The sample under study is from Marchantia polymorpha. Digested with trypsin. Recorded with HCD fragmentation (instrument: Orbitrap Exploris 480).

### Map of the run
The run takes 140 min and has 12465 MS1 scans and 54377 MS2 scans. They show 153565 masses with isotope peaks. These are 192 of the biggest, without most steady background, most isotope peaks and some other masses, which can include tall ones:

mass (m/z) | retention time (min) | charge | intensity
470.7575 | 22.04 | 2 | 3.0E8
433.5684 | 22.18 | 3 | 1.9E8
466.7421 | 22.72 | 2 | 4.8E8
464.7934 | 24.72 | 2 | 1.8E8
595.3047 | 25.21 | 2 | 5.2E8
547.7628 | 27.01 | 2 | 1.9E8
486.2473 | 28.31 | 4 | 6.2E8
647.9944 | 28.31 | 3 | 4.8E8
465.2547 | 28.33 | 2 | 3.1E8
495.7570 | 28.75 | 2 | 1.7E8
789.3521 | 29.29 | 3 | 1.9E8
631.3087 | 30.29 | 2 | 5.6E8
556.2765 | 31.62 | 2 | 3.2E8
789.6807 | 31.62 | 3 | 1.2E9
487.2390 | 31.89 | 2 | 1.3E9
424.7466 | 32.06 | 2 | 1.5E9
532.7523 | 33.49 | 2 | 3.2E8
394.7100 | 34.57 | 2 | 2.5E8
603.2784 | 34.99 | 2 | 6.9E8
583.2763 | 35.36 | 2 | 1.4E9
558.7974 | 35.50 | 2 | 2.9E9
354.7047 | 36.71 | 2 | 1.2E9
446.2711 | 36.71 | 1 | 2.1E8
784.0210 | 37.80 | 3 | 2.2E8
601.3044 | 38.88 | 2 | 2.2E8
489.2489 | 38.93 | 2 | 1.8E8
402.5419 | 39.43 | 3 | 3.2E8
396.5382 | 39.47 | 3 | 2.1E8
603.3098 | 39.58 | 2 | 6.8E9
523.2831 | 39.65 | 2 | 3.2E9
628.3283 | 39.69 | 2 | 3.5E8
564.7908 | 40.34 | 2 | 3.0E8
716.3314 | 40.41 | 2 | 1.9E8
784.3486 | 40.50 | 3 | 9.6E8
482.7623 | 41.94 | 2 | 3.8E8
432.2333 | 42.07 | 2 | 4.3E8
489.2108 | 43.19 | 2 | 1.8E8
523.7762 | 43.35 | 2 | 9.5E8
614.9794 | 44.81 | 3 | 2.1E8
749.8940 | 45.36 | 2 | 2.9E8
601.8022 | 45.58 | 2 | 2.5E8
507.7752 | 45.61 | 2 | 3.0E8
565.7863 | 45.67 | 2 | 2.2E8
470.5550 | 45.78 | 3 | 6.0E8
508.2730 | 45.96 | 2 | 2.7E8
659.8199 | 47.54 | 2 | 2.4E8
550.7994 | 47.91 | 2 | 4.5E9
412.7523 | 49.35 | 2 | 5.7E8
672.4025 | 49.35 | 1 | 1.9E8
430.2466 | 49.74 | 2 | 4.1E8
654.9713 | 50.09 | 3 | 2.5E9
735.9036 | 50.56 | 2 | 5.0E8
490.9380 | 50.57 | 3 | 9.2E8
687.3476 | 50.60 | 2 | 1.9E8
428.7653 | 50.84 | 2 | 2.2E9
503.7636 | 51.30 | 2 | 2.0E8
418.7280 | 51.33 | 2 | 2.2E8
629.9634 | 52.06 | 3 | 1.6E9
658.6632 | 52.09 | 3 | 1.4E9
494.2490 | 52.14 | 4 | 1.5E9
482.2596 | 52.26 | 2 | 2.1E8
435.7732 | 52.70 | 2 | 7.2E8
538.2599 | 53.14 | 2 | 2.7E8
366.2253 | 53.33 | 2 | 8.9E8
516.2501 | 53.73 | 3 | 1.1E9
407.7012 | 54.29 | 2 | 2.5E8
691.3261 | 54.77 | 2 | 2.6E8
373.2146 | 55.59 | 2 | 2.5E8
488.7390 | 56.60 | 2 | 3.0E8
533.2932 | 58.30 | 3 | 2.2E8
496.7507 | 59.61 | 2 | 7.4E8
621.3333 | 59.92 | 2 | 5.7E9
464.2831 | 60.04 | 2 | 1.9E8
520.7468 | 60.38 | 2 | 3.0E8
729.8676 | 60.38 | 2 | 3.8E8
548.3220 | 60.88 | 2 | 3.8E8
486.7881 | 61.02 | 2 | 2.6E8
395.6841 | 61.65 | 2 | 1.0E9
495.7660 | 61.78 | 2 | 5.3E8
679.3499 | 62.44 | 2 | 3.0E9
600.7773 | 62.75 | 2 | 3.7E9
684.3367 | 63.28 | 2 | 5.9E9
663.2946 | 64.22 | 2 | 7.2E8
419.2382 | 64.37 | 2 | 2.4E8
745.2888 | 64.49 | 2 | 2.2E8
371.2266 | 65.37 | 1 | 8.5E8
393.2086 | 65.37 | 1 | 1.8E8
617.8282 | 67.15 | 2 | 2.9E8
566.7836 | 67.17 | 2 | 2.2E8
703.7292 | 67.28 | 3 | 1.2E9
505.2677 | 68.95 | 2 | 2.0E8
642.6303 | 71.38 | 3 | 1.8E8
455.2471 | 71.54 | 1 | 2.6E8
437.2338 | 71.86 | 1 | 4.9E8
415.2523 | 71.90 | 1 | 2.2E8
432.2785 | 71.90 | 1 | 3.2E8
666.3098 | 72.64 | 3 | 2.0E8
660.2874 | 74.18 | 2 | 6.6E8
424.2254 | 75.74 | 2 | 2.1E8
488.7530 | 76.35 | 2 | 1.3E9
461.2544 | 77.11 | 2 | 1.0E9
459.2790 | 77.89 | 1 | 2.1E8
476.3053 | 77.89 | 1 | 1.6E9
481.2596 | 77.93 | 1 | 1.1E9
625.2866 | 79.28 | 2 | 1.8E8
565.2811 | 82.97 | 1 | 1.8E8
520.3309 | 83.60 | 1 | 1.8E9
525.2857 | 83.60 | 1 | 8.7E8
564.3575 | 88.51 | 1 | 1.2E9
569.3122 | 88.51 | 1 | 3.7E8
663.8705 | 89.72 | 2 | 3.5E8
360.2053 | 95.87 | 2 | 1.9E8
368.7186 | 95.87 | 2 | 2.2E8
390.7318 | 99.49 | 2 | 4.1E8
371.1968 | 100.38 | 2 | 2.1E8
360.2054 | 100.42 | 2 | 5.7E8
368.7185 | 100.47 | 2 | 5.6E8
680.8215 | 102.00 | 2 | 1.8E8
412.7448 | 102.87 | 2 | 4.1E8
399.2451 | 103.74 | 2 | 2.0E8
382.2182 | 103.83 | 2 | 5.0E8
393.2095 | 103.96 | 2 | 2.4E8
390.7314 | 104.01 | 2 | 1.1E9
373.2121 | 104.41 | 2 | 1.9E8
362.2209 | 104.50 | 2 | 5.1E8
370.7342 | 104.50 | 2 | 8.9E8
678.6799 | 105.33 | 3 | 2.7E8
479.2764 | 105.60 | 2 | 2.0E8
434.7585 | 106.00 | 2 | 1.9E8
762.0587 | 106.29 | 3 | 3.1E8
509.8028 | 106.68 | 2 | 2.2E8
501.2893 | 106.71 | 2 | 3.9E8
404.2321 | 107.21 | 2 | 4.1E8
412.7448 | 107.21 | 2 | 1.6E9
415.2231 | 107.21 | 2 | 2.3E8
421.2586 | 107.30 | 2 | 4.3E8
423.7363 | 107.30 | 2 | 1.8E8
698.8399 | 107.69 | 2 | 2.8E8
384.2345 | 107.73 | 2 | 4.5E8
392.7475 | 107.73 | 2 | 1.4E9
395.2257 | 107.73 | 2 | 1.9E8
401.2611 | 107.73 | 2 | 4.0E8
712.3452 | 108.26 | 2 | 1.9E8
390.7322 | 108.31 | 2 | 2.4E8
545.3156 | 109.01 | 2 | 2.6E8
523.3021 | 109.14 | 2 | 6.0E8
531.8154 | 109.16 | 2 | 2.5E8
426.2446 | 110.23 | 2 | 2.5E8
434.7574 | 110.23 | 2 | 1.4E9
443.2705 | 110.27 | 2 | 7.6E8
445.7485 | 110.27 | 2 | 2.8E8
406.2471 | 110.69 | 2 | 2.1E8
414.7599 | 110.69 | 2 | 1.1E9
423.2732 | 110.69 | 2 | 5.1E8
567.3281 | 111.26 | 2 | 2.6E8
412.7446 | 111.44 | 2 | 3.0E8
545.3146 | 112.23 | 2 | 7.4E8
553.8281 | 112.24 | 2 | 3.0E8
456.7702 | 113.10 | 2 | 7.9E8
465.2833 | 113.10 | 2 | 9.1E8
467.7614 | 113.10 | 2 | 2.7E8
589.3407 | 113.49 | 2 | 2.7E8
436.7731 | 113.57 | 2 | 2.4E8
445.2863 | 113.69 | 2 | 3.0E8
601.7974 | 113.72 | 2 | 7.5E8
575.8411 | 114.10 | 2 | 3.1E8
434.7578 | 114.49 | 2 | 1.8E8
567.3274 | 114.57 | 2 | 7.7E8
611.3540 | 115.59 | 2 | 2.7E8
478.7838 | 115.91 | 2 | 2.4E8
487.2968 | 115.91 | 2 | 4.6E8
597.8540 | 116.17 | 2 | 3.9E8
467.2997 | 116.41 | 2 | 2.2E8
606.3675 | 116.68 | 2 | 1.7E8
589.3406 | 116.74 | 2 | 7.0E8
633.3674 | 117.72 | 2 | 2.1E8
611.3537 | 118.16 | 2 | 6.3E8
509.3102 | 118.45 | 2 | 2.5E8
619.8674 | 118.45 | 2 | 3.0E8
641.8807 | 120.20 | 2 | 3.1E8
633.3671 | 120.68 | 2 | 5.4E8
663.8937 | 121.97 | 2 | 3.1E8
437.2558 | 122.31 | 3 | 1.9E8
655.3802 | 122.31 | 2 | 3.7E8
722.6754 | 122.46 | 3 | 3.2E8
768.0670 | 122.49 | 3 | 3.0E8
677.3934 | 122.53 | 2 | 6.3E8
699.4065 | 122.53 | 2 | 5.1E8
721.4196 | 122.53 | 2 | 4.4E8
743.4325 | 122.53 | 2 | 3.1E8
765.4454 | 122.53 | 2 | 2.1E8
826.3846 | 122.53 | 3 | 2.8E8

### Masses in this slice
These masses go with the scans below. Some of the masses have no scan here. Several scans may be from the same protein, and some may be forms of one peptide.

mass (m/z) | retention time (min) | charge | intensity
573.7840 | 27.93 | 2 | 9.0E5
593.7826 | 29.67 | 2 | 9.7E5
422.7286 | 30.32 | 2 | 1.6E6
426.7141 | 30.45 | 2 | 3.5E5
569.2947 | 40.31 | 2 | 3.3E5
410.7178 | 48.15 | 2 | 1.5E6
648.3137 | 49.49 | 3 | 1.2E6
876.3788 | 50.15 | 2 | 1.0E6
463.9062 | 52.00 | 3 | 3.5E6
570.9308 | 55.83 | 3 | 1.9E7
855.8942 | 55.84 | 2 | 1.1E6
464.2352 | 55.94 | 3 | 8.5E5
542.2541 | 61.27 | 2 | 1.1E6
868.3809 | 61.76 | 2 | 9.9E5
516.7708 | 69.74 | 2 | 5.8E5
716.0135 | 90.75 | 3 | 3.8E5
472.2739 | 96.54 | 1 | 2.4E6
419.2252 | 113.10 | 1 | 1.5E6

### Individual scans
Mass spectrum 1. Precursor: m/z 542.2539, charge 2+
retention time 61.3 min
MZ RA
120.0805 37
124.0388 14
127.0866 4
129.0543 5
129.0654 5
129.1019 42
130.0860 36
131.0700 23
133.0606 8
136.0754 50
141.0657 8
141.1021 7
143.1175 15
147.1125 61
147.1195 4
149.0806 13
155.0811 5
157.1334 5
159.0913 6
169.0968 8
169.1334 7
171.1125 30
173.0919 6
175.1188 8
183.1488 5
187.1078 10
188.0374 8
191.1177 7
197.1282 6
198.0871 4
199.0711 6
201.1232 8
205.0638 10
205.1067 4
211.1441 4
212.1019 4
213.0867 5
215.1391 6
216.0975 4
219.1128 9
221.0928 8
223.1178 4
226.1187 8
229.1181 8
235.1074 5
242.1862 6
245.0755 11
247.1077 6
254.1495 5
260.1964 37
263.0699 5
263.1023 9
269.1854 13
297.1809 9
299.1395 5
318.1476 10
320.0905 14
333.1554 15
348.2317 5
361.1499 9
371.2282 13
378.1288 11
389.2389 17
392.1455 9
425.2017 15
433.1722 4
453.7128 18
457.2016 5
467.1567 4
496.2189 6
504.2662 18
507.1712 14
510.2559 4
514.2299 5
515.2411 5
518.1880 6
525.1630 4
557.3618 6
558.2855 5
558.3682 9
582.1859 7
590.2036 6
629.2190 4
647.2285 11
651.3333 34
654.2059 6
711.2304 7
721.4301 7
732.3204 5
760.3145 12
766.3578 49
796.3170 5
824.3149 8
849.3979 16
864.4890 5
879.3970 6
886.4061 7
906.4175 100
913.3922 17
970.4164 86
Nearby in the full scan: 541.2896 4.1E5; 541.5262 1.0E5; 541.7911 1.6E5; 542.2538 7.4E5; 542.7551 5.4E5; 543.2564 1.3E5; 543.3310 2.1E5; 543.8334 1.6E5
Putative peptide: IGM[Oxidation]DFDEIK - confident, 99%
Source protein: Calcium-transporting ATPase (AXG93_4492s1310, A0A176W5D5)
Peak annotations: {"120.0805": "imm(F)", "129.1019": "y1-H2O", "130.0860": "y1-NH3", "143.1175": "a2", "147.1125": "y1", "171.1125": "b2", "242.1862": "y2-H2O", "254.1495": "b3-CH4SO", "260.1964": "y2", "318.1476": "b3", "320.0905": "int. GM[Oxidation]D", "371.2282": "y3-H2O", "378.1288": "int. DFD", "389.2389": "y3", "392.1455": "int. FDE", "425.2017": "y7-CH4SO²⁺", "433.1722": "b4", "457.2016": "y7²⁺", "467.1567": "int. GM[Oxidation]DF", "504.2662": "y4", "507.1712": "int. DFDE", "510.2559": "prec-CH4SO²⁺", "525.1630": "int. M[Oxidation]DFD", "651.3333": "y5", "760.3145": "b7-CH4SO", "766.3578": "y6", "796.3170": "a7", "824.3149": "b7", "849.3979": "y7-CH4SO", "906.4175": "y8-CH4SO", "913.3922": "y7", "970.4164": "y8"}

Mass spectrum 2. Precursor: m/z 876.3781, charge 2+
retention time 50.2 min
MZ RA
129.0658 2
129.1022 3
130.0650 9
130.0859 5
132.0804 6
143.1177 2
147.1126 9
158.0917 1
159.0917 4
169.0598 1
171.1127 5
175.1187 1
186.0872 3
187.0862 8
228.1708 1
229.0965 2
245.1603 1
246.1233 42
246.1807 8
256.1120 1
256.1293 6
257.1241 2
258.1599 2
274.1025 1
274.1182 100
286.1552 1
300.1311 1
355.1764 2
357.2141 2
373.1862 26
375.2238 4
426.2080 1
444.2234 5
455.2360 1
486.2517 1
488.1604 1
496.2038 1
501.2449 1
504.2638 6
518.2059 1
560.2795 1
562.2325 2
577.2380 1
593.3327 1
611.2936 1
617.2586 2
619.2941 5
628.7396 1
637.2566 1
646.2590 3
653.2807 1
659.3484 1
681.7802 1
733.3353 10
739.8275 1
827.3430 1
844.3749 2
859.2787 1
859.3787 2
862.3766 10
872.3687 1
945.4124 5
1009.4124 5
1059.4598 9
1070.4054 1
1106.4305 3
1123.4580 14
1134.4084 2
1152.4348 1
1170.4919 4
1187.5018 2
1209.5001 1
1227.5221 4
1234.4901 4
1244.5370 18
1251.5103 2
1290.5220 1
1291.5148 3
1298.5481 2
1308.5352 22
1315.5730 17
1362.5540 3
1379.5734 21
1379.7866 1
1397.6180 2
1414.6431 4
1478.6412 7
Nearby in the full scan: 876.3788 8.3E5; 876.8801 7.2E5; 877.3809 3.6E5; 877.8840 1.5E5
Putative peptide: SWVAGQNM[Oxidation]ENDEEVK - confident, 99%
Source protein: Calcium-transporting ATPase (AXG93_4492s1310, A0A176W5D5)
Peak annotations: {"129.0658": "int. AG", "129.1022": "y1-H2O", "130.0859": "y1-NH3", "143.1177": "int. VA-CO", "147.1126": "y1", "158.0917": "int. GQ-CO", "159.0917": "imm(W)", "171.1127": "int. VA", "186.0872": "int. GQ", "228.1708": "y2-H2O", "246.1233": "a2", "246.1807": "y2", "257.1241": "int. AGQ", "258.1599": "int. WV-CO", "274.1182": "b2", "286.1552": "int. WV", "300.1311": "int. GQN", "355.1764": "b3-H2O", "357.2141": "y3-H2O", "373.1862": "b3", "375.2238": "y3", "444.2234": "b4", "486.2517": "y4-H2O", "488.1604": "int. ENDE", "496.2038": "y8-H2O²⁺", "501.2449": "b5", "504.2638": "y4", "562.2325": "y9²⁺", "611.2936": "b6-H2O", "617.2586": "y10-H2O²⁺", "619.2941": "y5", "646.2590": "y11-NH3²⁺", "681.7802": "y12-NH3²⁺", "733.3353": "y6", "739.8275": "y13²⁺", "844.3749": "y7-H2O", "862.3766": "y7", "872.3687": "b8-H2O", "945.4124": "y8-CH4SO", "1009.4124": "y8", "1059.4598": "y9-CH4SO", "1106.4305": "y9-NH3", "1123.4580": "y9", "1234.4901": "y10-NH3", "1244.5370": "y11-CH4SO", "1251.5103": "y10", "1290.5220": "y11-H2O", "1291.5148": "y11-NH3", "1308.5352": "y11", "1315.5730": "y12-CH4SO", "1362.5540": "y12-NH3", "1379.5734": "y12", "1414.6431": "y13-CH4SO", "1478.6412": "y13"}

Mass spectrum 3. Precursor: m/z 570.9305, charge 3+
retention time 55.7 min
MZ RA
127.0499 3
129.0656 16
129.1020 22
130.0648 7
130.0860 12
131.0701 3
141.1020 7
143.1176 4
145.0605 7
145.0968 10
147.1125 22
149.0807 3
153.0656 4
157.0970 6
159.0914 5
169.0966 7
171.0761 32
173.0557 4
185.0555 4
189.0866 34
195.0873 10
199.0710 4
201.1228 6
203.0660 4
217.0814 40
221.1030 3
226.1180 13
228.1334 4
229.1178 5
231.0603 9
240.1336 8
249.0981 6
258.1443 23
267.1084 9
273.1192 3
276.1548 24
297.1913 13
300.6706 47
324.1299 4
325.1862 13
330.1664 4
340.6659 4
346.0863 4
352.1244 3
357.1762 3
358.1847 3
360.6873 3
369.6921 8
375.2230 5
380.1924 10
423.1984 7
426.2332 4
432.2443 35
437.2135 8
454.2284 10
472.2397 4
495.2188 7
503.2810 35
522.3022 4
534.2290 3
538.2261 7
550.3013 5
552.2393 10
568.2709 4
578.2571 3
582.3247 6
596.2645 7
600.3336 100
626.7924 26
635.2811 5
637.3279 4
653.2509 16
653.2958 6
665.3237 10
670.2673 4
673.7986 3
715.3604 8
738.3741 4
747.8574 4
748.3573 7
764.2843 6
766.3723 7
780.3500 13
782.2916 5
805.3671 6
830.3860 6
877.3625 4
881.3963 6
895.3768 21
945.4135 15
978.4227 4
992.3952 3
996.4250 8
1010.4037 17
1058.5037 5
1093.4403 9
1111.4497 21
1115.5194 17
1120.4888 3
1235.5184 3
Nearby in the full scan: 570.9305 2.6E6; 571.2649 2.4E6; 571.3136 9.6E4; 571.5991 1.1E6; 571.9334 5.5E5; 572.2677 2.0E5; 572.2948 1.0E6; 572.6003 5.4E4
Putative peptide: TDLEHGIDDDPAGVEK - confident, 99%
Source protein: Calcium-transporting ATPase (AXG93_4492s1310, A0A176W5D5)
Peak annotations: {"129.0656": "int. AG", "129.1020": "y1-H2O", "130.0860": "y1-NH3", "141.1020": "int. PA-CO", "147.1125": "y1", "157.0970": "int. GV", "169.0966": "int. PA", "189.0866": "a2", "195.0873": "int. HG", "199.0710": "b2-H2O", "201.1228": "int. DL-CO", "203.0660": "int. DD-CO", "217.0814": "b2", "226.1180": "int. PAG", "228.1334": "int. AGV", "229.1178": "int. DL", "231.0603": "int. DD", "249.0981": "int. EH-H2O", "258.1443": "y2-H2O", "267.1084": "int. EH", "276.1548": "y2", "300.6706": "y6²⁺", "324.1299": "int. EHG", "325.1862": "int. PAGV", "330.1664": "b3", "346.0863": "int. DDD", "357.1762": "int. AGVE", "358.1847": "y7²⁺", "375.2230": "y3", "380.1924": "int. LEH", "423.1984": "int. HGID", "432.2443": "y4", "437.2135": "int. LEHG", "454.2284": "int. PAGVE", "495.2188": "int. DLEH", "503.2810": "y5", "568.2709": "a5", "578.2571": "b5-H2O", "582.3247": "y6-H2O", "596.2645": "b5", "600.3336": "y6", "626.7924": "y12²⁺", "635.2811": "b6-H2O", "715.3604": "y7", "738.3741": "a7", "747.8574": "y14²⁺", "748.3573": "b7-H2O", "766.3723": "b7", "805.3671": "y15²⁺", "830.3860": "y8", "881.3963": "b8", "945.4135": "y9", "978.4227": "b9-H2O", "996.4250": "b9", "1058.5037": "y10", "1093.4403": "b10-H2O", "1111.4497": "b10", "1115.5194": "y11"}

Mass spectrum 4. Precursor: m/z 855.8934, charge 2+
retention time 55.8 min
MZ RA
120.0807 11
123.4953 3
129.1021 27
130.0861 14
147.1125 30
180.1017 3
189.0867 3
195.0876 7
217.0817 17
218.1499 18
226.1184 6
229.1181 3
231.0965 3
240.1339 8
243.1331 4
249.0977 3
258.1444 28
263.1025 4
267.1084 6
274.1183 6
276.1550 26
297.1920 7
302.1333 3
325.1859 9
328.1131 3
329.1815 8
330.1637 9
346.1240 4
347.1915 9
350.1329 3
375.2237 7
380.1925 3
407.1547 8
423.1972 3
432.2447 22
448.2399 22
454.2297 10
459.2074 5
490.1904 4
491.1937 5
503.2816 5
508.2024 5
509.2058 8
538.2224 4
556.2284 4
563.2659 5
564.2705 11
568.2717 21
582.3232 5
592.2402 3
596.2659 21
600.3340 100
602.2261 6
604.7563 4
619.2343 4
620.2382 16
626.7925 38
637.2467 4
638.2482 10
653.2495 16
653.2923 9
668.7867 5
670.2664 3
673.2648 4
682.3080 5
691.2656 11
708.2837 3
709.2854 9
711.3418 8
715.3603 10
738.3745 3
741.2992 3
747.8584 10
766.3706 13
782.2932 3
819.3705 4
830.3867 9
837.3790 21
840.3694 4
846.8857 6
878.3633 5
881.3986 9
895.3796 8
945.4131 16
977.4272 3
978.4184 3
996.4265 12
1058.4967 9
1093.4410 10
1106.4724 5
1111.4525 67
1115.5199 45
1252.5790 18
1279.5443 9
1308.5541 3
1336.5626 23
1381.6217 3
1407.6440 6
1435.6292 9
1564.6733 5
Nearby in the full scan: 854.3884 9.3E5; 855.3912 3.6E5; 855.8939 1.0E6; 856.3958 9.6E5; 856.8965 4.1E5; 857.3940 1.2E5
Same neutral mass as scan 3, in a different charge state and at about the same time. The peaks in common include scan 3's y6, y7, y8, y9, y10, y11, y12²⁺ and y14²⁺.
Putative peptide: TDLEHGIDDDPAGVEK - confident, 99%
Source protein: Calcium-transporting ATPase (AXG93_4492s1310, A0A176W5D5)
Peak annotations: {"129.1021": "y1-H2O", "130.0861": "y1-NH3", "147.1125": "y1", "189.0867": "a2", "195.0876": "int. HG", "217.0817": "b2", "226.1184": "int. PAG", "229.1181": "int. DL", "243.1331": "int. LE", "249.0977": "int. EH-H2O", "258.1444": "y2-H2O", "267.1084": "int. EH", "276.1550": "y2", "325.1859": "int. PAGV", "328.1131": "int. DDP", "330.1637": "b3", "375.2237": "y3", "380.1925": "int. LEH", "423.1972": "int. HGID", "432.2447": "y4", "454.2297": "int. PAGVE", "459.2074": "b4", "503.2816": "y5", "556.2284": "b10²⁺", "568.2717": "a5", "582.3232": "y6-H2O", "596.2659": "b5", "600.3340": "y6", "604.7563": "b11²⁺", "626.7925": "y12²⁺", "653.2923": "b6", "668.7867": "b13²⁺", "682.3080": "y13-H2O²⁺", "715.3603": "y7", "738.3745": "a7", "747.8584": "y14²⁺", "766.3706": "b7", "830.3867": "y8", "846.8857": "prec-H2O²⁺", "881.3986": "b8", "945.4131": "y9", "978.4184": "b9-H2O", "996.4265": "b9", "1058.4967": "y10", "1093.4410": "b10-H2O", "1111.4525": "b10", "1115.5199": "y11", "1252.5790": "y12", "1279.5443": "b12", "1336.5626": "b13", "1381.6217": "y13", "1407.6440": "a14", "1435.6292": "b14", "1564.6733": "b15"}

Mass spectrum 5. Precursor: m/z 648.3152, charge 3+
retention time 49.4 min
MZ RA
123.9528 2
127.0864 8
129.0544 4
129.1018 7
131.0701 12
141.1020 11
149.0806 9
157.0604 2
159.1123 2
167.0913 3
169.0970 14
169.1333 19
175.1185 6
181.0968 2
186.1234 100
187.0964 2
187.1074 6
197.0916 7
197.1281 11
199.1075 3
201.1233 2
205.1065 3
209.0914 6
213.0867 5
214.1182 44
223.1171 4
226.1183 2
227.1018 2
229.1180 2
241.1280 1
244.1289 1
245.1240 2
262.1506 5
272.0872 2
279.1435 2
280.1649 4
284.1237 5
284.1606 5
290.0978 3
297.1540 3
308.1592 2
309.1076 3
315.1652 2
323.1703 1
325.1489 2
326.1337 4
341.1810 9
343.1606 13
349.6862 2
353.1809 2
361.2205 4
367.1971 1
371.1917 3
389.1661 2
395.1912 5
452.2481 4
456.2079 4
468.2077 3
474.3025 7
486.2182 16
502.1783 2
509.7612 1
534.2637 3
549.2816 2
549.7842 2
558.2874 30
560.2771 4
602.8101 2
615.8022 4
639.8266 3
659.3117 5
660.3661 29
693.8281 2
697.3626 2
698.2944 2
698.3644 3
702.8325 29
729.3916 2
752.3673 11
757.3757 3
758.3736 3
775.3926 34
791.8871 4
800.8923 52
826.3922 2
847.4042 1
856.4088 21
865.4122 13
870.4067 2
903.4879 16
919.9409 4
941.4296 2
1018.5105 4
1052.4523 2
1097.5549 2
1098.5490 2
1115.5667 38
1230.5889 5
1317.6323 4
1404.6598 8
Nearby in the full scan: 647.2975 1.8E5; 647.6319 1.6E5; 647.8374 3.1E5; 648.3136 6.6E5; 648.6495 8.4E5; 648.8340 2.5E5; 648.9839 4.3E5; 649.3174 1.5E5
Putative peptide: NVEPVSSDPDKN[Deamidated]GELVSR - confident, 99%
Source protein: Calcium-transporting ATPase (AXG93_4492s1310, A0A176W5D5)
Peak annotations: {"159.1123": "int. VS-CO", "169.0970": "int. VS-H2O", "169.1333": "int. PV-CO", "175.1185": "y1", "186.1234": "a2", "187.1074": "int. VS", "197.0916": "b2-NH3", "197.1281": "int. PV", "199.1075": "int. EP-CO", "201.1233": "int. VE-CO", "209.0914": "int. EP-H2O", "213.0867": "int. DP", "214.1182": "b2", "227.1018": "int. EP", "229.1180": "int. VE", "244.1289": "int. DK", "245.1240": "y2-NH3", "262.1506": "y2", "272.0872": "int. SSD-H2O", "284.1606": "int. PVS", "290.0978": "int. SSD", "315.1652": "a3", "325.1489": "b3-H2O", "326.1337": "b3-NH3", "341.1810": "int. PDK", "343.1606": "b3", "361.2205": "y3", "371.1917": "int. PVSS", "389.1661": "int. VSSD", "452.2481": "y8²⁺", "456.2079": "int. DPDK", "474.3025": "y4", "486.2182": "int. PVSSD", "509.7612": "y9²⁺", "534.2637": "y15³⁺", "549.2816": "y10-H2O²⁺", "549.7842": "y10-H2O²⁺ 13C", "558.2874": "y10²⁺", "615.8022": "y11²⁺", "659.3117": "y12²⁺", "660.3661": "y6", "693.8281": "y13-H2O²⁺", "702.8325": "y13²⁺", "752.3673": "y14²⁺", "757.3757": "y7-H2O", "758.3736": "y7-NH3", "775.3926": "y7", "791.8871": "y15-H2O²⁺", "800.8923": "y15²⁺", "856.4088": "y16-H2O²⁺", "865.4122": "y16²⁺", "903.4879": "y8", "1018.5105": "y9", "1097.5549": "y10-H2O", "1098.5490": "y10-NH3", "1115.5667": "y10", "1230.5889": "y11", "1317.6323": "y12", "1404.6598": "y13"}

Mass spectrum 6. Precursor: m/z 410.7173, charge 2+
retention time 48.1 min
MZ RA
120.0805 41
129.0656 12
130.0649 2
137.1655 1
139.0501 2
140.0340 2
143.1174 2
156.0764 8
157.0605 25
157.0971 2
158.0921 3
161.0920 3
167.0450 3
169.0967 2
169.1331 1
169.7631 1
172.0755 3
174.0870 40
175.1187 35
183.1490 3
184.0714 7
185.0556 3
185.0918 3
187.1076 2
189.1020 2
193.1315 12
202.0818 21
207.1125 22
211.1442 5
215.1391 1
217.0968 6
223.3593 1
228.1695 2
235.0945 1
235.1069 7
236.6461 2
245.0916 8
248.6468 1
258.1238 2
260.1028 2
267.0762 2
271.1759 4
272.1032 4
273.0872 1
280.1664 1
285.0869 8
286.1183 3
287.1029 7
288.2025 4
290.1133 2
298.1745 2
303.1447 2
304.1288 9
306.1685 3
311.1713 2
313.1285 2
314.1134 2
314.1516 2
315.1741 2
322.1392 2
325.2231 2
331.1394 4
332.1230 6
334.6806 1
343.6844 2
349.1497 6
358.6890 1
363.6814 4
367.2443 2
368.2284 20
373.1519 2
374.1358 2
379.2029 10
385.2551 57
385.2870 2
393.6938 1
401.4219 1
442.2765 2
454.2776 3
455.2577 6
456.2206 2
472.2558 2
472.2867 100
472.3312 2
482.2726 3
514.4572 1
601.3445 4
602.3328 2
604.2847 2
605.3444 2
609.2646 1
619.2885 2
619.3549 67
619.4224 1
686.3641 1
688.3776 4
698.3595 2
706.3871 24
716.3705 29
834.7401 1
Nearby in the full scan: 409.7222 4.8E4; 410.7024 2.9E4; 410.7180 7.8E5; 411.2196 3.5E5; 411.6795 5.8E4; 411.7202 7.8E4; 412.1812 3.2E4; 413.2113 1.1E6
Putative peptide: NSFSPLR - confident, 99%
Source protein: Calcium-transporting ATPase (AXG93_4492s1310, A0A176W5D5)
Peak annotations: {"120.0805": "imm(F)", "157.0971": "int. SP-CO", "158.0921": "y1-NH3", "174.0870": "a2", "175.1187": "y1", "183.1490": "int. PL-CO", "184.0714": "b2-H2O", "185.0556": "b2-NH3", "185.0918": "int. SP", "202.0818": "b2", "207.1125": "int. SF-CO", "211.1442": "int. PL", "217.0968": "int. SF-H2O", "235.1069": "int. SF", "236.6461": "y4²⁺", "271.1759": "y2-NH3", "280.1664": "int. SPL-H2O", "288.2025": "y2", "298.1745": "int. SPL", "304.1288": "int. SFS-H2O", "322.1392": "int. SFS", "331.1394": "b3-H2O", "332.1230": "b3-NH3", "349.1497": "b3", "367.2443": "y3-H2O", "368.2284": "y3-NH3", "385.2551": "y3", "454.2776": "y4-H2O", "455.2577": "y4-NH3", "472.2867": "y4", "601.3445": "y5-H2O", "602.3328": "y5-NH3", "619.3549": "y5", "688.3776": "y6-H2O", "706.3871": "y6"}

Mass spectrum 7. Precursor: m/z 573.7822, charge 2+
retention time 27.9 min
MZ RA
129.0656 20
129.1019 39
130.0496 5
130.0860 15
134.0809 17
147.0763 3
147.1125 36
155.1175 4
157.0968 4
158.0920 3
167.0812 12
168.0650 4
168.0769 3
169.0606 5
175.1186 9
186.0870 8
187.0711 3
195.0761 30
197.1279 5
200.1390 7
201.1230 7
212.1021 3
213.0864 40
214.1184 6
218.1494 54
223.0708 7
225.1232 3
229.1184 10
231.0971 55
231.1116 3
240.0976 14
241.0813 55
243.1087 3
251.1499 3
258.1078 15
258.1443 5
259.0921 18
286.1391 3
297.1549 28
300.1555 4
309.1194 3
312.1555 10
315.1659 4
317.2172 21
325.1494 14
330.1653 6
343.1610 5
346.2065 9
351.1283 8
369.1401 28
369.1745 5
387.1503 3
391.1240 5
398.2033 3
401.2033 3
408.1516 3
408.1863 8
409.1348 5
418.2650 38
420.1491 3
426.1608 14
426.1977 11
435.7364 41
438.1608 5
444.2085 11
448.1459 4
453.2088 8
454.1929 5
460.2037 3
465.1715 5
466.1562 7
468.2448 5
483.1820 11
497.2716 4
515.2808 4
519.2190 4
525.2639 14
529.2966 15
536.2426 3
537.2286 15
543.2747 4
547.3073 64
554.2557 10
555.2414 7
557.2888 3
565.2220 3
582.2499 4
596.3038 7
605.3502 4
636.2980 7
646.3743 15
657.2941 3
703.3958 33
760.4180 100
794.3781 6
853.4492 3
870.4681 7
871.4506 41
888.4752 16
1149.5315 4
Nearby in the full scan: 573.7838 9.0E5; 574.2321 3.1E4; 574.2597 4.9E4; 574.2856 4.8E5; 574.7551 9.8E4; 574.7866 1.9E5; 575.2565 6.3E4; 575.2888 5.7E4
Putative peptide: EEQGGVETVAK - confident, 99%
Source protein: Calcium-transporting ATPase (AXG93_4492s1310, A0A176W5D5)
Peak annotations: {"129.1019": "y1-H2O", "130.0860": "y1-NH3", "147.1125": "y1", "157.0968": "int. GV", "158.0920": "int. QG-CO", "186.0870": "int. QG", "200.1390": "y2-H2O", "201.1230": "y2-NH3", "214.1184": "int. GGV", "218.1494": "y2", "229.1184": "int. VE", "231.0971": "a2", "240.0976": "int. EQ-H2O", "241.0813": "b2-H2O", "243.1087": "int. QGG", "258.1078": "int. EQ", "259.0921": "b2", "286.1391": "int. GVE", "312.1555": "int. VET-H2O", "317.2172": "y3", "330.1653": "int. VET", "343.1610": "int. GGVE", "369.1401": "b3-H2O", "387.1503": "b3", "401.2033": "int. ETVA", "418.2650": "y4", "426.1608": "b4-H2O", "435.7364": "y9-H2O²⁺", "483.1820": "b5-H2O", "529.2966": "y5-H2O", "547.3073": "y5", "582.2499": "b6-H2O", "646.3743": "y6", "703.3958": "y7", "760.4180": "y8", "870.4681": "y9-H2O", "871.4506": "y9-NH3", "888.4752": "y9"}

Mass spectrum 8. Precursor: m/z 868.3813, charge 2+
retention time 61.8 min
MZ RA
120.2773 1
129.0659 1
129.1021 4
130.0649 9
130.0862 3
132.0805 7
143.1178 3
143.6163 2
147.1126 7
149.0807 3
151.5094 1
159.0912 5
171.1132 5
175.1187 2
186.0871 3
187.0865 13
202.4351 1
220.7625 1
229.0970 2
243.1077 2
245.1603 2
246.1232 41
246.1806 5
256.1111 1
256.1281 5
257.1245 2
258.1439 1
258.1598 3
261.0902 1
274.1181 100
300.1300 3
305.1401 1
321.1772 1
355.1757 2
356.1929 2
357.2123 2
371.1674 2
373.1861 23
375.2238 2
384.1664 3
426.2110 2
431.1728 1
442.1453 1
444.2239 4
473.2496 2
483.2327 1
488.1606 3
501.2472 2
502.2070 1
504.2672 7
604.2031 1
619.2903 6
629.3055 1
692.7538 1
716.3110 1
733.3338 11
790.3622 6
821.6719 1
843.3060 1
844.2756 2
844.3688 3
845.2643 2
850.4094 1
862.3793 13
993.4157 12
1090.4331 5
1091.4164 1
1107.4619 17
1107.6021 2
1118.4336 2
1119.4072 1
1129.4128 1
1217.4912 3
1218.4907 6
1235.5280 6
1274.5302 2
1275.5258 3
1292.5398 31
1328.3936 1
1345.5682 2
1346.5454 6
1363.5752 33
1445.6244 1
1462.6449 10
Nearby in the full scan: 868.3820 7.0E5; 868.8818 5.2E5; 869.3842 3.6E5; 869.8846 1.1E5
Against scan 2, this peptide measures about 15.99 Da lighter. Recurring here: that scan's b5, y1, y2, y3, y4, y5, y6 and y7. Moved by the same mass: scan 2's y8 to 993.4157, y9 to 1107.4619, y10 to 1235.5280, y11 to 1292.5398, y12 to 1363.5752.
Putative peptide: SWVAGQNMENDEEVK - confident, 99%
Source protein: Calcium-transporting ATPase (AXG93_4492s1310, A0A176W5D5)
Peak annotations: {"129.0659": "int. AG", "129.1021": "y1-H2O", "130.0862": "y1-NH3", "143.1178": "int. VA-CO", "147.1126": "y1", "159.0912": "imm(W)", "171.1132": "int. VA", "186.0871": "int. GQ", "243.1077": "int. QN", "246.1232": "a2", "246.1806": "y2", "256.1111": "b2-H2O", "257.1245": "int. AGQ", "261.0902": "int. ME", "274.1181": "b2", "300.1300": "int. GQN", "355.1757": "b3-H2O", "356.1929": "int. VAGQ", "357.2123": "y3-H2O", "371.1674": "int. AGQN", "373.1861": "b3", "375.2238": "y3", "426.2110": "b4-H2O", "431.1728": "int. GQNM", "444.2239": "b4", "473.2496": "a5", "483.2327": "b5-H2O", "488.1606": "int. ENDE", "501.2472": "b5", "504.2672": "y4", "619.2903": "y5", "629.3055": "b6", "716.3110": "y6-NH3", "733.3338": "y6", "844.3688": "y7-H2O", "862.3793": "y7", "993.4157": "y8", "1090.4331": "y9-NH3", "1107.4619": "y9", "1218.4907": "y10-NH3", "1235.5280": "y10", "1274.5302": "y11-H2O", "1275.5258": "y11-NH3", "1292.5398": "y11", "1345.5682": "y12-H2O", "1346.5454": "y12-NH3", "1363.5752": "y12", "1445.6244": "y13-NH3", "1462.6449": "y13"}

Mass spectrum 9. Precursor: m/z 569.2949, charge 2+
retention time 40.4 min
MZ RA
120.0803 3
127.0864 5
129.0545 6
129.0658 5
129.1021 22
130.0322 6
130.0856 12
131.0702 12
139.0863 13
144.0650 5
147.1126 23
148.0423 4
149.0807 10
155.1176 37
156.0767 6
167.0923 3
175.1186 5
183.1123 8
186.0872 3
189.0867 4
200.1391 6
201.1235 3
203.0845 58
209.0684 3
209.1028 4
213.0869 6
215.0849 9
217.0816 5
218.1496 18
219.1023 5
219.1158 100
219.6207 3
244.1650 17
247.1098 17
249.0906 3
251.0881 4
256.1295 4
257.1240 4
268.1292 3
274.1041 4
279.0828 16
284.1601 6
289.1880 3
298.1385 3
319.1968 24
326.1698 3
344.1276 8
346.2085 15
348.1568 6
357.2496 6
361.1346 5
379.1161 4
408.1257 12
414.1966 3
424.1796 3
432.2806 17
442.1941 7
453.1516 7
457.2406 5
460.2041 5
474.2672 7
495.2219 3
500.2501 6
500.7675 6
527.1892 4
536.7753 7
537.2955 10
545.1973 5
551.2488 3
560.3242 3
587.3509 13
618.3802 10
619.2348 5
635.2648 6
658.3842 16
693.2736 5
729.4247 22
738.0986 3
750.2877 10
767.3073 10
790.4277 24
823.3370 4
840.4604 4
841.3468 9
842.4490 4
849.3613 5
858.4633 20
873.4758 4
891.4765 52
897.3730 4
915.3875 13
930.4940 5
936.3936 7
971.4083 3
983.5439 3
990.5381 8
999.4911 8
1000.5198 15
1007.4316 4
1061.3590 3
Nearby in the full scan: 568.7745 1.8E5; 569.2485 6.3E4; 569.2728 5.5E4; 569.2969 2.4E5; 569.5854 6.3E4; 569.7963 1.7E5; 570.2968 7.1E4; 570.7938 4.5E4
Putative peptide: M[Oxidation]VTGDSVITAK - confident, 99%
Source protein: Calcium-transporting ATPase (AXG93_4492s1310, A0A176W5D5)
Peak annotations: {"129.1021": "y1-H2O", "130.0856": "y1-NH3", "147.1126": "y1", "183.1123": "b2-CH4SO", "200.1391": "y2-H2O", "201.1235": "y2-NH3", "218.1496": "y2", "219.1158": "a2", "247.1098": "b2", "274.1041": "int. TGD", "284.1601": "b3-CH4SO", "319.1968": "y3", "348.1568": "b3", "361.1346": "int. TGDS", "432.2806": "y4", "537.2955": "prec-CH4SO²⁺", "618.3802": "y6", "790.4277": "y8", "891.4765": "y9", "990.5381": "y10"}

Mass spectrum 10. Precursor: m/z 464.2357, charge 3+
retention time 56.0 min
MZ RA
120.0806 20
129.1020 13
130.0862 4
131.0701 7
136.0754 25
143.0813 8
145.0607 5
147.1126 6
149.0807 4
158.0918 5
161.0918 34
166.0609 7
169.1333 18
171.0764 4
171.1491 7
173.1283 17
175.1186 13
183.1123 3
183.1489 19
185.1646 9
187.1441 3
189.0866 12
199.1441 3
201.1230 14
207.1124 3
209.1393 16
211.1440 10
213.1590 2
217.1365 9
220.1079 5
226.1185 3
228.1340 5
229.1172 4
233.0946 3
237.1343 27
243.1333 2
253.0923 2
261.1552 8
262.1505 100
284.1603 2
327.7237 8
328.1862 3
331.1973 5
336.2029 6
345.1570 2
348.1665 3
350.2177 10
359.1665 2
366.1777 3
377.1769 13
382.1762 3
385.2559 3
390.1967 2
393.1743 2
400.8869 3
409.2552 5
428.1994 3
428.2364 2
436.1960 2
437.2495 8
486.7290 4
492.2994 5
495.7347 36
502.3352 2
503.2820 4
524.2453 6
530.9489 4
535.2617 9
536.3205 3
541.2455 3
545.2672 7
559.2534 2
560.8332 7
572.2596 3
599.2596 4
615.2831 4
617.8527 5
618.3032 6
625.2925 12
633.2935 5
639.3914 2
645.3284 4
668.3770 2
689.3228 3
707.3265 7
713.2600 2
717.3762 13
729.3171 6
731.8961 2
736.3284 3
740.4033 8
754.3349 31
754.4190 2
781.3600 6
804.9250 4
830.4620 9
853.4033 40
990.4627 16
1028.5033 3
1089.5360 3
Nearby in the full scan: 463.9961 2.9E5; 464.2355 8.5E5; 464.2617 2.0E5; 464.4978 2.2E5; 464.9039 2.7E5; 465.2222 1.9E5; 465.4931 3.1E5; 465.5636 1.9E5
Putative peptide: TSIVHVETFN[Deamidated]SR - confident, 99%
Source protein: Calcium-transporting ATPase (AXG93_4492s1310, A0A176W5D5)
Peak annotations: {"120.0806": "imm(F)", "158.0918": "y1-NH3", "161.0918": "a2", "171.0764": "b2-H2O", "173.1283": "int. SI-CO", "175.1186": "y1", "183.1123": "int. SI-H2O", "185.1646": "int. IV-CO", "189.0866": "b2", "201.1230": "int. SI", "209.1393": "int. VH-CO", "213.1590": "int. IV", "229.1172": "int. VE", "237.1343": "int. VH", "262.1505": "y2", "284.1603": "b3-H2O", "336.2029": "int. VHV", "348.1665": "int. HVE-H2O", "350.2177": "int. IVH", "359.1665": "y3-H2O", "366.1777": "int. HVE", "377.1769": "y3", "437.2495": "int. SIVH", "486.7290": "y8-H2O²⁺", "495.7347": "y8²⁺", "524.2453": "y4", "545.2672": "y9²⁺", "625.2925": "y5", "645.3284": "y11²⁺", "736.3284": "y6-H2O", "754.3349": "y6", "853.4033": "y7", "990.4627": "y8", "1089.5360": "y9"}

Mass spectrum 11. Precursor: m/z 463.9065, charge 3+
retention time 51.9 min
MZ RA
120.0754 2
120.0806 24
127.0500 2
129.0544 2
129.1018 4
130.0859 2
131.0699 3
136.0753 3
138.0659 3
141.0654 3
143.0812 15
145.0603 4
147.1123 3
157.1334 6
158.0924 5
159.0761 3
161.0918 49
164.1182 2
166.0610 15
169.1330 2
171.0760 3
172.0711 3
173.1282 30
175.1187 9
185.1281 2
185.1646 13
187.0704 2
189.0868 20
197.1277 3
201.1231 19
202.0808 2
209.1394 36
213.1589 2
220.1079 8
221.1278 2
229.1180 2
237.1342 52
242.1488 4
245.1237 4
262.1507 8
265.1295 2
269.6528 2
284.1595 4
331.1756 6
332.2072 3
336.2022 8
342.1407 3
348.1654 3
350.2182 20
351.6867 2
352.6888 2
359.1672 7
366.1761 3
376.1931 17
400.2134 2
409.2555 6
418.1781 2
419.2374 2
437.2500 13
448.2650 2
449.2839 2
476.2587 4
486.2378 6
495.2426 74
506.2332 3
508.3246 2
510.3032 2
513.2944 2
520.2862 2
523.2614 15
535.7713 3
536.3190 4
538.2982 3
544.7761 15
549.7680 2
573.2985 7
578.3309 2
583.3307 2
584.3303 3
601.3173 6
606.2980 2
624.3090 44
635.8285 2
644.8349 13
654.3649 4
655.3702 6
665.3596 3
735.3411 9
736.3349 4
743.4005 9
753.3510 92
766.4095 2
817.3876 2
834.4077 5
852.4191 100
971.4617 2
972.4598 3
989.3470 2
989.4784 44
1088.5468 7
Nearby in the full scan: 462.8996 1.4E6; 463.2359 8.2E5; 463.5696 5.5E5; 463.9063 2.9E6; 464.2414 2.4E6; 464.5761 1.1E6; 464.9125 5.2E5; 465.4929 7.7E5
Against scan 10, the neutral mass is about 0.99 Da lighter. Recurring here: scan 10's b2, y1 and y2. Shifted by that mass: scan 10's y3 to 376.1931, y4 to 523.2614, y5 to 624.3090, y6 to 753.3510, y7 to 852.4191.
Putative peptide: TSIVHVETFNSR - confident, 99%
Source protein: Calcium-transporting ATPase (AXG93_4492s1310, A0A176W5D5)
Peak annotations: {"120.0806": "imm(F)", "158.0924": "y1-NH3", "161.0918": "a2", "171.0760": "b2-H2O", "173.1282": "int. SI-CO", "175.1187": "y1", "185.1646": "int. IV-CO", "189.0868": "b2", "201.1231": "int. SI", "202.0808": "int. NS", "209.1394": "int. VH-CO", "213.1589": "int. IV", "229.1180": "int. VE", "237.1342": "int. VH", "245.1237": "y2-NH3", "262.1507": "y2", "269.6528": "b5²⁺", "284.1595": "b3-H2O", "336.2022": "int. VHV", "348.1654": "int. HVE-H2O", "350.2182": "int. IVH", "359.1672": "y3-NH3", "366.1761": "int. HVE", "376.1931": "y3", "437.2500": "int. SIVH", "449.2839": "int. IVHV", "486.2378": "y8-H2O²⁺", "495.2426": "y8²⁺", "506.2332": "y4-NH3", "510.3032": "a5", "520.2862": "b5-H2O", "523.2614": "y4", "535.7713": "y9-H2O²⁺", "538.2982": "b5", "544.7761": "y9²⁺", "601.3173": "y10²⁺", "606.2980": "y5-H2O", "624.3090": "y5", "635.8285": "y11-H2O²⁺", "644.8349": "y11²⁺", "735.3411": "y6-H2O", "753.3510": "y6", "766.4095": "b7", "834.4077": "y7-H2O", "852.4191": "y7", "971.4617": "y8-H2O", "972.4598": "y8-NH3", "989.4784": "y8", "1088.5468": "y9"}

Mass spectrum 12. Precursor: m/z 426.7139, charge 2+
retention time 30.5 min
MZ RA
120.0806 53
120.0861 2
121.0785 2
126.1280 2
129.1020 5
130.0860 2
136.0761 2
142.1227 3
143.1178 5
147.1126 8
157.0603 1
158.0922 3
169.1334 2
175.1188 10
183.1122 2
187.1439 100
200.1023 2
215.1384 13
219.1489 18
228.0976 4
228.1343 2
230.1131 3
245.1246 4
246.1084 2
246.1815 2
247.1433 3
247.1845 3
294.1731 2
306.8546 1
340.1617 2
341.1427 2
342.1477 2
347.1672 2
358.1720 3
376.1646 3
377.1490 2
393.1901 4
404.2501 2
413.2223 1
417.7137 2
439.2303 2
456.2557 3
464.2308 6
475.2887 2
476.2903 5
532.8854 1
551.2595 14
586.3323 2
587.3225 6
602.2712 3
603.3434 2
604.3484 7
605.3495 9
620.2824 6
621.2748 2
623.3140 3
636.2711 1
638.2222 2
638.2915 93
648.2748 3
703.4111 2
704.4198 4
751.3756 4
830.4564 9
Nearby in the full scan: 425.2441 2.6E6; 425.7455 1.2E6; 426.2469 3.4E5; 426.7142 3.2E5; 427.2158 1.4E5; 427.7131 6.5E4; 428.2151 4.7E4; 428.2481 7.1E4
Putative peptide: TLSSAMSR - confident, 99%
Source protein: Calcium-transporting ATPase (AXG93_4492s1310, A0A176W5D5)
Peak annotations: {"158.0922": "y1-NH3", "175.1188": "y1", "187.1439": "a2", "215.1384": "b2", "228.0976": "int. SSA-H2O", "245.1246": "y2-NH3", "246.1084": "int. SSA", "376.1646": "y3-NH3", "377.1490": "int. SSAM", "393.1901": "y3", "417.7137": "prec-H2O²⁺", "464.2308": "y4", "551.2595": "y5", "620.2824": "y6-H2O", "638.2915": "y6", "751.3756": "y7"}

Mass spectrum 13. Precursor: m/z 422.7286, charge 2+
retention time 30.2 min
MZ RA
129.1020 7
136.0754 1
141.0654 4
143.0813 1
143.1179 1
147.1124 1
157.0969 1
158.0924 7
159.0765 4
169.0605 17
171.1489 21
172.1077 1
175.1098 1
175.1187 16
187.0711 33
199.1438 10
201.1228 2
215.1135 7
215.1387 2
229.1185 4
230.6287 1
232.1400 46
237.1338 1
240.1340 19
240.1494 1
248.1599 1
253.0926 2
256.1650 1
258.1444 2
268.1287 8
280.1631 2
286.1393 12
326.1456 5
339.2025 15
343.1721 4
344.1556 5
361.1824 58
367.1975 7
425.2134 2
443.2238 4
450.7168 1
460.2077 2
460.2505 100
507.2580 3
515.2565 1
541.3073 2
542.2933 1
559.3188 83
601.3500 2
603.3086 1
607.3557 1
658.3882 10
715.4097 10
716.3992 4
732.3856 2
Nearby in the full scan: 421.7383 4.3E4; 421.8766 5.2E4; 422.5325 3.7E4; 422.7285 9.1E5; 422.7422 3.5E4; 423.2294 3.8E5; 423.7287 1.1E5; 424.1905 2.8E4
Putative peptide: EGVVVEGR - confident, 99%
Source protein: Calcium-transporting ATPase (AXG93_4492s1310, A0A176W5D5)
Peak annotations: {"129.1020": "int. GV-CO", "157.0969": "int. GV", "158.0924": "y1-NH3", "159.0765": "a2", "169.0605": "b2-H2O", "171.1489": "int. VV-CO", "175.1187": "y1", "187.0711": "b2", "199.1438": "int. VV", "201.1228": "int. VE-CO", "215.1135": "y2-NH3", "229.1185": "int. VE", "230.6287": "y4²⁺", "232.1400": "y2", "256.1650": "int. GVV", "258.1444": "a3", "268.1287": "b3-H2O", "280.1631": "y5²⁺", "286.1393": "b3", "343.1721": "y3-H2O", "344.1556": "y3-NH3", "361.1824": "y3", "367.1975": "b4-H2O", "443.2238": "y4-NH3", "460.2505": "y4", "541.3073": "y5-H2O", "542.2933": "y5-NH3", "559.3188": "y5", "658.3882": "y6", "715.4097": "y7"}

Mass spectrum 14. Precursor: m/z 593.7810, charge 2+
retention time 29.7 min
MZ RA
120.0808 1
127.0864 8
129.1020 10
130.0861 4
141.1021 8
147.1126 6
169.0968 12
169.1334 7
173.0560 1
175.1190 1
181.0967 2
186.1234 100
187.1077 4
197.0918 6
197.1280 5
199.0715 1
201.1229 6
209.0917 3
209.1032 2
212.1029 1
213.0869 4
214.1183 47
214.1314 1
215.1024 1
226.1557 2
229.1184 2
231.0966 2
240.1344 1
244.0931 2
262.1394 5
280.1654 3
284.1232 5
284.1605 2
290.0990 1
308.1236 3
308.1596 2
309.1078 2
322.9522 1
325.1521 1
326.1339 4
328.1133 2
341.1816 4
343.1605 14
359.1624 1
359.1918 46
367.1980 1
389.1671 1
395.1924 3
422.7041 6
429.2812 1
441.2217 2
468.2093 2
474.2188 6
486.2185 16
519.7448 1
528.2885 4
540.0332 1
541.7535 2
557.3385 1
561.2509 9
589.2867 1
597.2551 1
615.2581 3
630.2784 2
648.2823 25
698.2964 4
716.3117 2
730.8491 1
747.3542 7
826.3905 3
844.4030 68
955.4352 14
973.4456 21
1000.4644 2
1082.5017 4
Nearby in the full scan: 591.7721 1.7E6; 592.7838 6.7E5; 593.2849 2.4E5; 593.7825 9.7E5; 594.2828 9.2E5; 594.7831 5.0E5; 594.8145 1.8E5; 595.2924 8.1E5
Against scan 5, the neutral mass is about 756.38 Da lighter. Recurring here: scan 5's b2 and b3. Moved by the same mass: that scan's y8 to 147.1126 (y1 here), y9 to 262.1394 (y2 here), y10 to 359.1918 (y3 here), y11 to 474.2188 (y4 here), y12 to 561.2509 (y5 here).
Putative peptide: NVEPVSSDPDK - confident, 99%
Source protein: Calcium-transporting ATPase (AXG93_4492s1310, A0A176W5D5)
Peak annotations: {"129.1020": "y1-H2O", "130.0861": "y1-NH3", "147.1126": "y1", "169.0968": "int. VS-H2O", "169.1334": "int. PV-CO", "186.1234": "a2", "187.1077": "int. VS", "197.0918": "b2-NH3", "197.1280": "int. PV", "201.1229": "int. VE-CO", "213.0869": "int. DP", "214.1183": "b2", "229.1184": "int. VE", "262.1394": "y2", "284.1605": "int. PVS", "290.0990": "int. SSD", "325.1521": "b3-H2O", "326.1339": "b3-NH3", "328.1133": "int. DPD", "341.1816": "y3-H2O", "343.1605": "b3", "359.1918": "y3", "389.1671": "int. VSSD", "422.7041": "y8²⁺", "474.2188": "y4", "486.2185": "int. PVSSD", "561.2509": "y5", "630.2784": "y6-H2O", "648.2823": "y6", "747.3542": "y7", "826.3905": "y8-H2O", "844.4030": "y8", "955.4352": "y9-H2O", "973.4456": "y9"}

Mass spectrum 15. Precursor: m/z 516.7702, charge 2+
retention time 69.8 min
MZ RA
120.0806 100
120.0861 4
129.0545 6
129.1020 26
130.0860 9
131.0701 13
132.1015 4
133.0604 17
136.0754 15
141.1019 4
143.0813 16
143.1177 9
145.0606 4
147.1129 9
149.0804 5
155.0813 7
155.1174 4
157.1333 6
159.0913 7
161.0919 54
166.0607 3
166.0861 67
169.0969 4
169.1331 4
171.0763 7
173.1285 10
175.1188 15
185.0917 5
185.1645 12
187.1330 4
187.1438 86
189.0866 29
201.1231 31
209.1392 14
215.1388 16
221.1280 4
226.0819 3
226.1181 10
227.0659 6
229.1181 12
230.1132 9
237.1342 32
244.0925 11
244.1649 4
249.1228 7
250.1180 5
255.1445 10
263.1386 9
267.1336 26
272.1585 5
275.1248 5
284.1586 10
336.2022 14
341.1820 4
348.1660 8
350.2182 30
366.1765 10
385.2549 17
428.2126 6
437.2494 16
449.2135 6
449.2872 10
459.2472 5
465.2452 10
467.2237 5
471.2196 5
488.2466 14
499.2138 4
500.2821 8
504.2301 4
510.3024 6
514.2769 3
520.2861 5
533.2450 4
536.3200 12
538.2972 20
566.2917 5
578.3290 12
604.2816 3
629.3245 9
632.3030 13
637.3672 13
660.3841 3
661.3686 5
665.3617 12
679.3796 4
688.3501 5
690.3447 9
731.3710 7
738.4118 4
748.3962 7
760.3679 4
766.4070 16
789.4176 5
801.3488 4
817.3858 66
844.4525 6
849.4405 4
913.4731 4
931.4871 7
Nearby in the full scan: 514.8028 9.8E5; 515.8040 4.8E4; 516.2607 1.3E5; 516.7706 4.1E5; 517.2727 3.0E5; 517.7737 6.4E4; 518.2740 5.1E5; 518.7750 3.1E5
Compared with scan 11, the neutral mass is about 357.17 Da lighter. The peaks in common include that scan's b2, b5 and b7. Shifted by that mass: scan 11's y4 to 166.0861 (y1 here), y5 to 267.1336 (y2 here), y8 to 632.3030 (y5 here), y9 to 731.3710 (y6 here).
Putative peptide: TSIVHVETF - confident, 99%
Source protein: Calcium-transporting ATPase (AXG93_4492s1310, A0A176W5D5)
Peak annotations: {"120.0806": "imm(F)", "161.0919": "a2", "166.0861": "y1", "171.0763": "b2-H2O", "189.0866": "b2", "249.1228": "y2-H2O", "267.1336": "y2", "284.1586": "b3-H2O", "336.2022": "int. VHV", "348.1660": "int. HVE-H2O", "350.2182": "int. IVH", "366.1765": "int. HVE", "437.2494": "int. SIVH", "449.2872": "int. IVHV", "465.2452": "int. VHVE", "467.2237": "int. HVET", "510.3024": "a5", "520.2861": "b5-H2O", "538.2972": "b5", "632.3030": "y5", "637.3672": "b6", "731.3710": "y6", "738.4118": "a7", "748.3962": "b7-H2O", "766.4070": "b7", "844.4525": "y7", "849.4405": "b8-H2O", "913.4731": "y8-H2O", "931.4871": "y8"}

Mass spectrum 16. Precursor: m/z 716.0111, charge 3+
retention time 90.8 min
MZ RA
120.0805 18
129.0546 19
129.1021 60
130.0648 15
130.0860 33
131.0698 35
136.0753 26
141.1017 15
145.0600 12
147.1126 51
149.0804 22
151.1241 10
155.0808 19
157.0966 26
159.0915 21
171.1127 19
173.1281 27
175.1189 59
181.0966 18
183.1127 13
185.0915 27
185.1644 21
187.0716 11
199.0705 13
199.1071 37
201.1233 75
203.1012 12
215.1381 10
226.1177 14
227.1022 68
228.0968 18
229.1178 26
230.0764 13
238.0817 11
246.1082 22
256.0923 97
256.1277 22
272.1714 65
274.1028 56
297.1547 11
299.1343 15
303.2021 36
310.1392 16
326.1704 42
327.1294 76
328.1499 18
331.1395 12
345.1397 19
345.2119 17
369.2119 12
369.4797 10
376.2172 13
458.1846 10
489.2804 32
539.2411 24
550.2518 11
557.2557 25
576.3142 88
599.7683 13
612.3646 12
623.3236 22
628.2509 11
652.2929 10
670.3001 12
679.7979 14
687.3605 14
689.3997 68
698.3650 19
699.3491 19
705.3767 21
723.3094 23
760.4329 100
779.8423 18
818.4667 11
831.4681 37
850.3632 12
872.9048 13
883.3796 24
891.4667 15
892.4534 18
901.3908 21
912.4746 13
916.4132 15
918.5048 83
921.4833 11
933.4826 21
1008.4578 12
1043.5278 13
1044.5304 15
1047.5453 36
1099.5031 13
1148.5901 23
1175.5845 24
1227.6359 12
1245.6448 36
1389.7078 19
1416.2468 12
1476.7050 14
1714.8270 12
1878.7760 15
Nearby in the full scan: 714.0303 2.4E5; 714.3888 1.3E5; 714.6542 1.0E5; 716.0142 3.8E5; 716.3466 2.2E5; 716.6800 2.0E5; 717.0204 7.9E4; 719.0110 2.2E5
Putative peptide: DGTAPEVSGSPTESAALSWGVK - confident, 99%
Source protein: Calcium-transporting ATPase (AXG93_4492s1310, A0A176W5D5)
Peak annotations: {"129.1021": "y1-H2O", "130.0860": "y1-NH3", "145.0600": "a2", "147.1126": "y1", "157.0966": "int. GV", "159.0915": "imm(W)", "171.1127": "int. PT-CO", "173.1281": "int. LS-CO", "181.0966": "int. PT-H2O", "183.1127": "int. LS-H2O", "185.0915": "int. SP", "199.1071": "int. PT", "201.1233": "int. LS", "227.1022": "int. PE", "229.1178": "int. EV", "246.1082": "a3", "256.0923": "b3-H2O", "274.1028": "b3", "303.2021": "y3", "310.1392": "int. PTE-H2O", "326.1704": "int. PEV", "327.1294": "b4-H2O", "328.1499": "int. PTE", "331.1395": "int. SWG", "345.1397": "b4", "489.2804": "y4", "557.2557": "int. PEVSGS", "576.3142": "y5", "623.3236": "y12²⁺", "652.2929": "b7-H2O", "670.3001": "b7", "689.3997": "y6", "760.4329": "y7", "831.4681": "y8", "883.3796": "b10-H2O", "892.4534": "y18-H2O²⁺", "901.3908": "b10", "918.5048": "y9", "1047.5453": "y10", "1099.5031": "b12", "1148.5901": "y11", "1227.6359": "y12-H2O", "1245.6448": "y12", "1389.7078": "y14"}

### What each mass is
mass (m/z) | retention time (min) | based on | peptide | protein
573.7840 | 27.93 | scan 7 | EEQGGVETVAK | Calcium-transporting ATPase (A0A176W5D5)
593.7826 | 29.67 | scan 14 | NVEPVSSDPDK | Calcium-transporting ATPase (A0A176W5D5)
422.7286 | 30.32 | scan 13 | EGVVVEGR | Calcium-transporting ATPase (A0A176W5D5)
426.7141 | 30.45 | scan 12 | TLSSAMSR | Calcium-transporting ATPase (A0A176W5D5)
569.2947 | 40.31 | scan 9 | M[Oxidation]VTGDSVITAK | Calcium-transporting ATPase (A0A176W5D5)
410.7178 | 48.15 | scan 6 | NSFSPLR | Calcium-transporting ATPase (A0A176W5D5)
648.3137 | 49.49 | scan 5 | NVEPVSSDPDKN[Deamidated]GELVSR | Calcium-transporting ATPase (A0A176W5D5)
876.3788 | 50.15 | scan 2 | SWVAGQNM[Oxidation]ENDEEVK | Calcium-transporting ATPase (A0A176W5D5)
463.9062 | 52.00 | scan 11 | TSIVHVETFNSR | Calcium-transporting ATPase (A0A176W5D5)
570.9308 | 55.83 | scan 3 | TDLEHGIDDDPAGVEK | Calcium-transporting ATPase (A0A176W5D5)
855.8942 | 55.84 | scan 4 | TDLEHGIDDDPAGVEK | Calcium-transporting ATPase (A0A176W5D5)
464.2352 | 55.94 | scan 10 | TSIVHVETFN[Deamidated]SR | Calcium-transporting ATPase (A0A176W5D5)
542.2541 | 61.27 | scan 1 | IGM[Oxidation]DFDEIK | Calcium-transporting ATPase (A0A176W5D5)
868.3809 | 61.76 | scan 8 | SWVAGQNMENDEEVK | Calcium-transporting ATPase (A0A176W5D5)
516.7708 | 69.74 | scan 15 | TSIVHVETF | Calcium-transporting ATPase (A0A176W5D5)
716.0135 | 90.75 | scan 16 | DGTAPEVSGSPTESAALSWGVK | Calcium-transporting ATPase (A0A176W5D5)
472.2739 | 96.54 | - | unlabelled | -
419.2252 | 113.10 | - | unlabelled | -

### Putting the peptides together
- Scans 1, 2, 3, 4, 5, 6, 7, 8, 9, 10, 11, 12, 13, 14, 15 and 16: 13 peptides of Calcium-transporting ATPase (AXG93_4492s1310, A0A176W5D5). These scans cover residues 4-10, 67-84, 138-148, 152-167, 491-505, 532-562, 565-576, 703-713, 725-732 and 1073-1080 of its 1124 residues.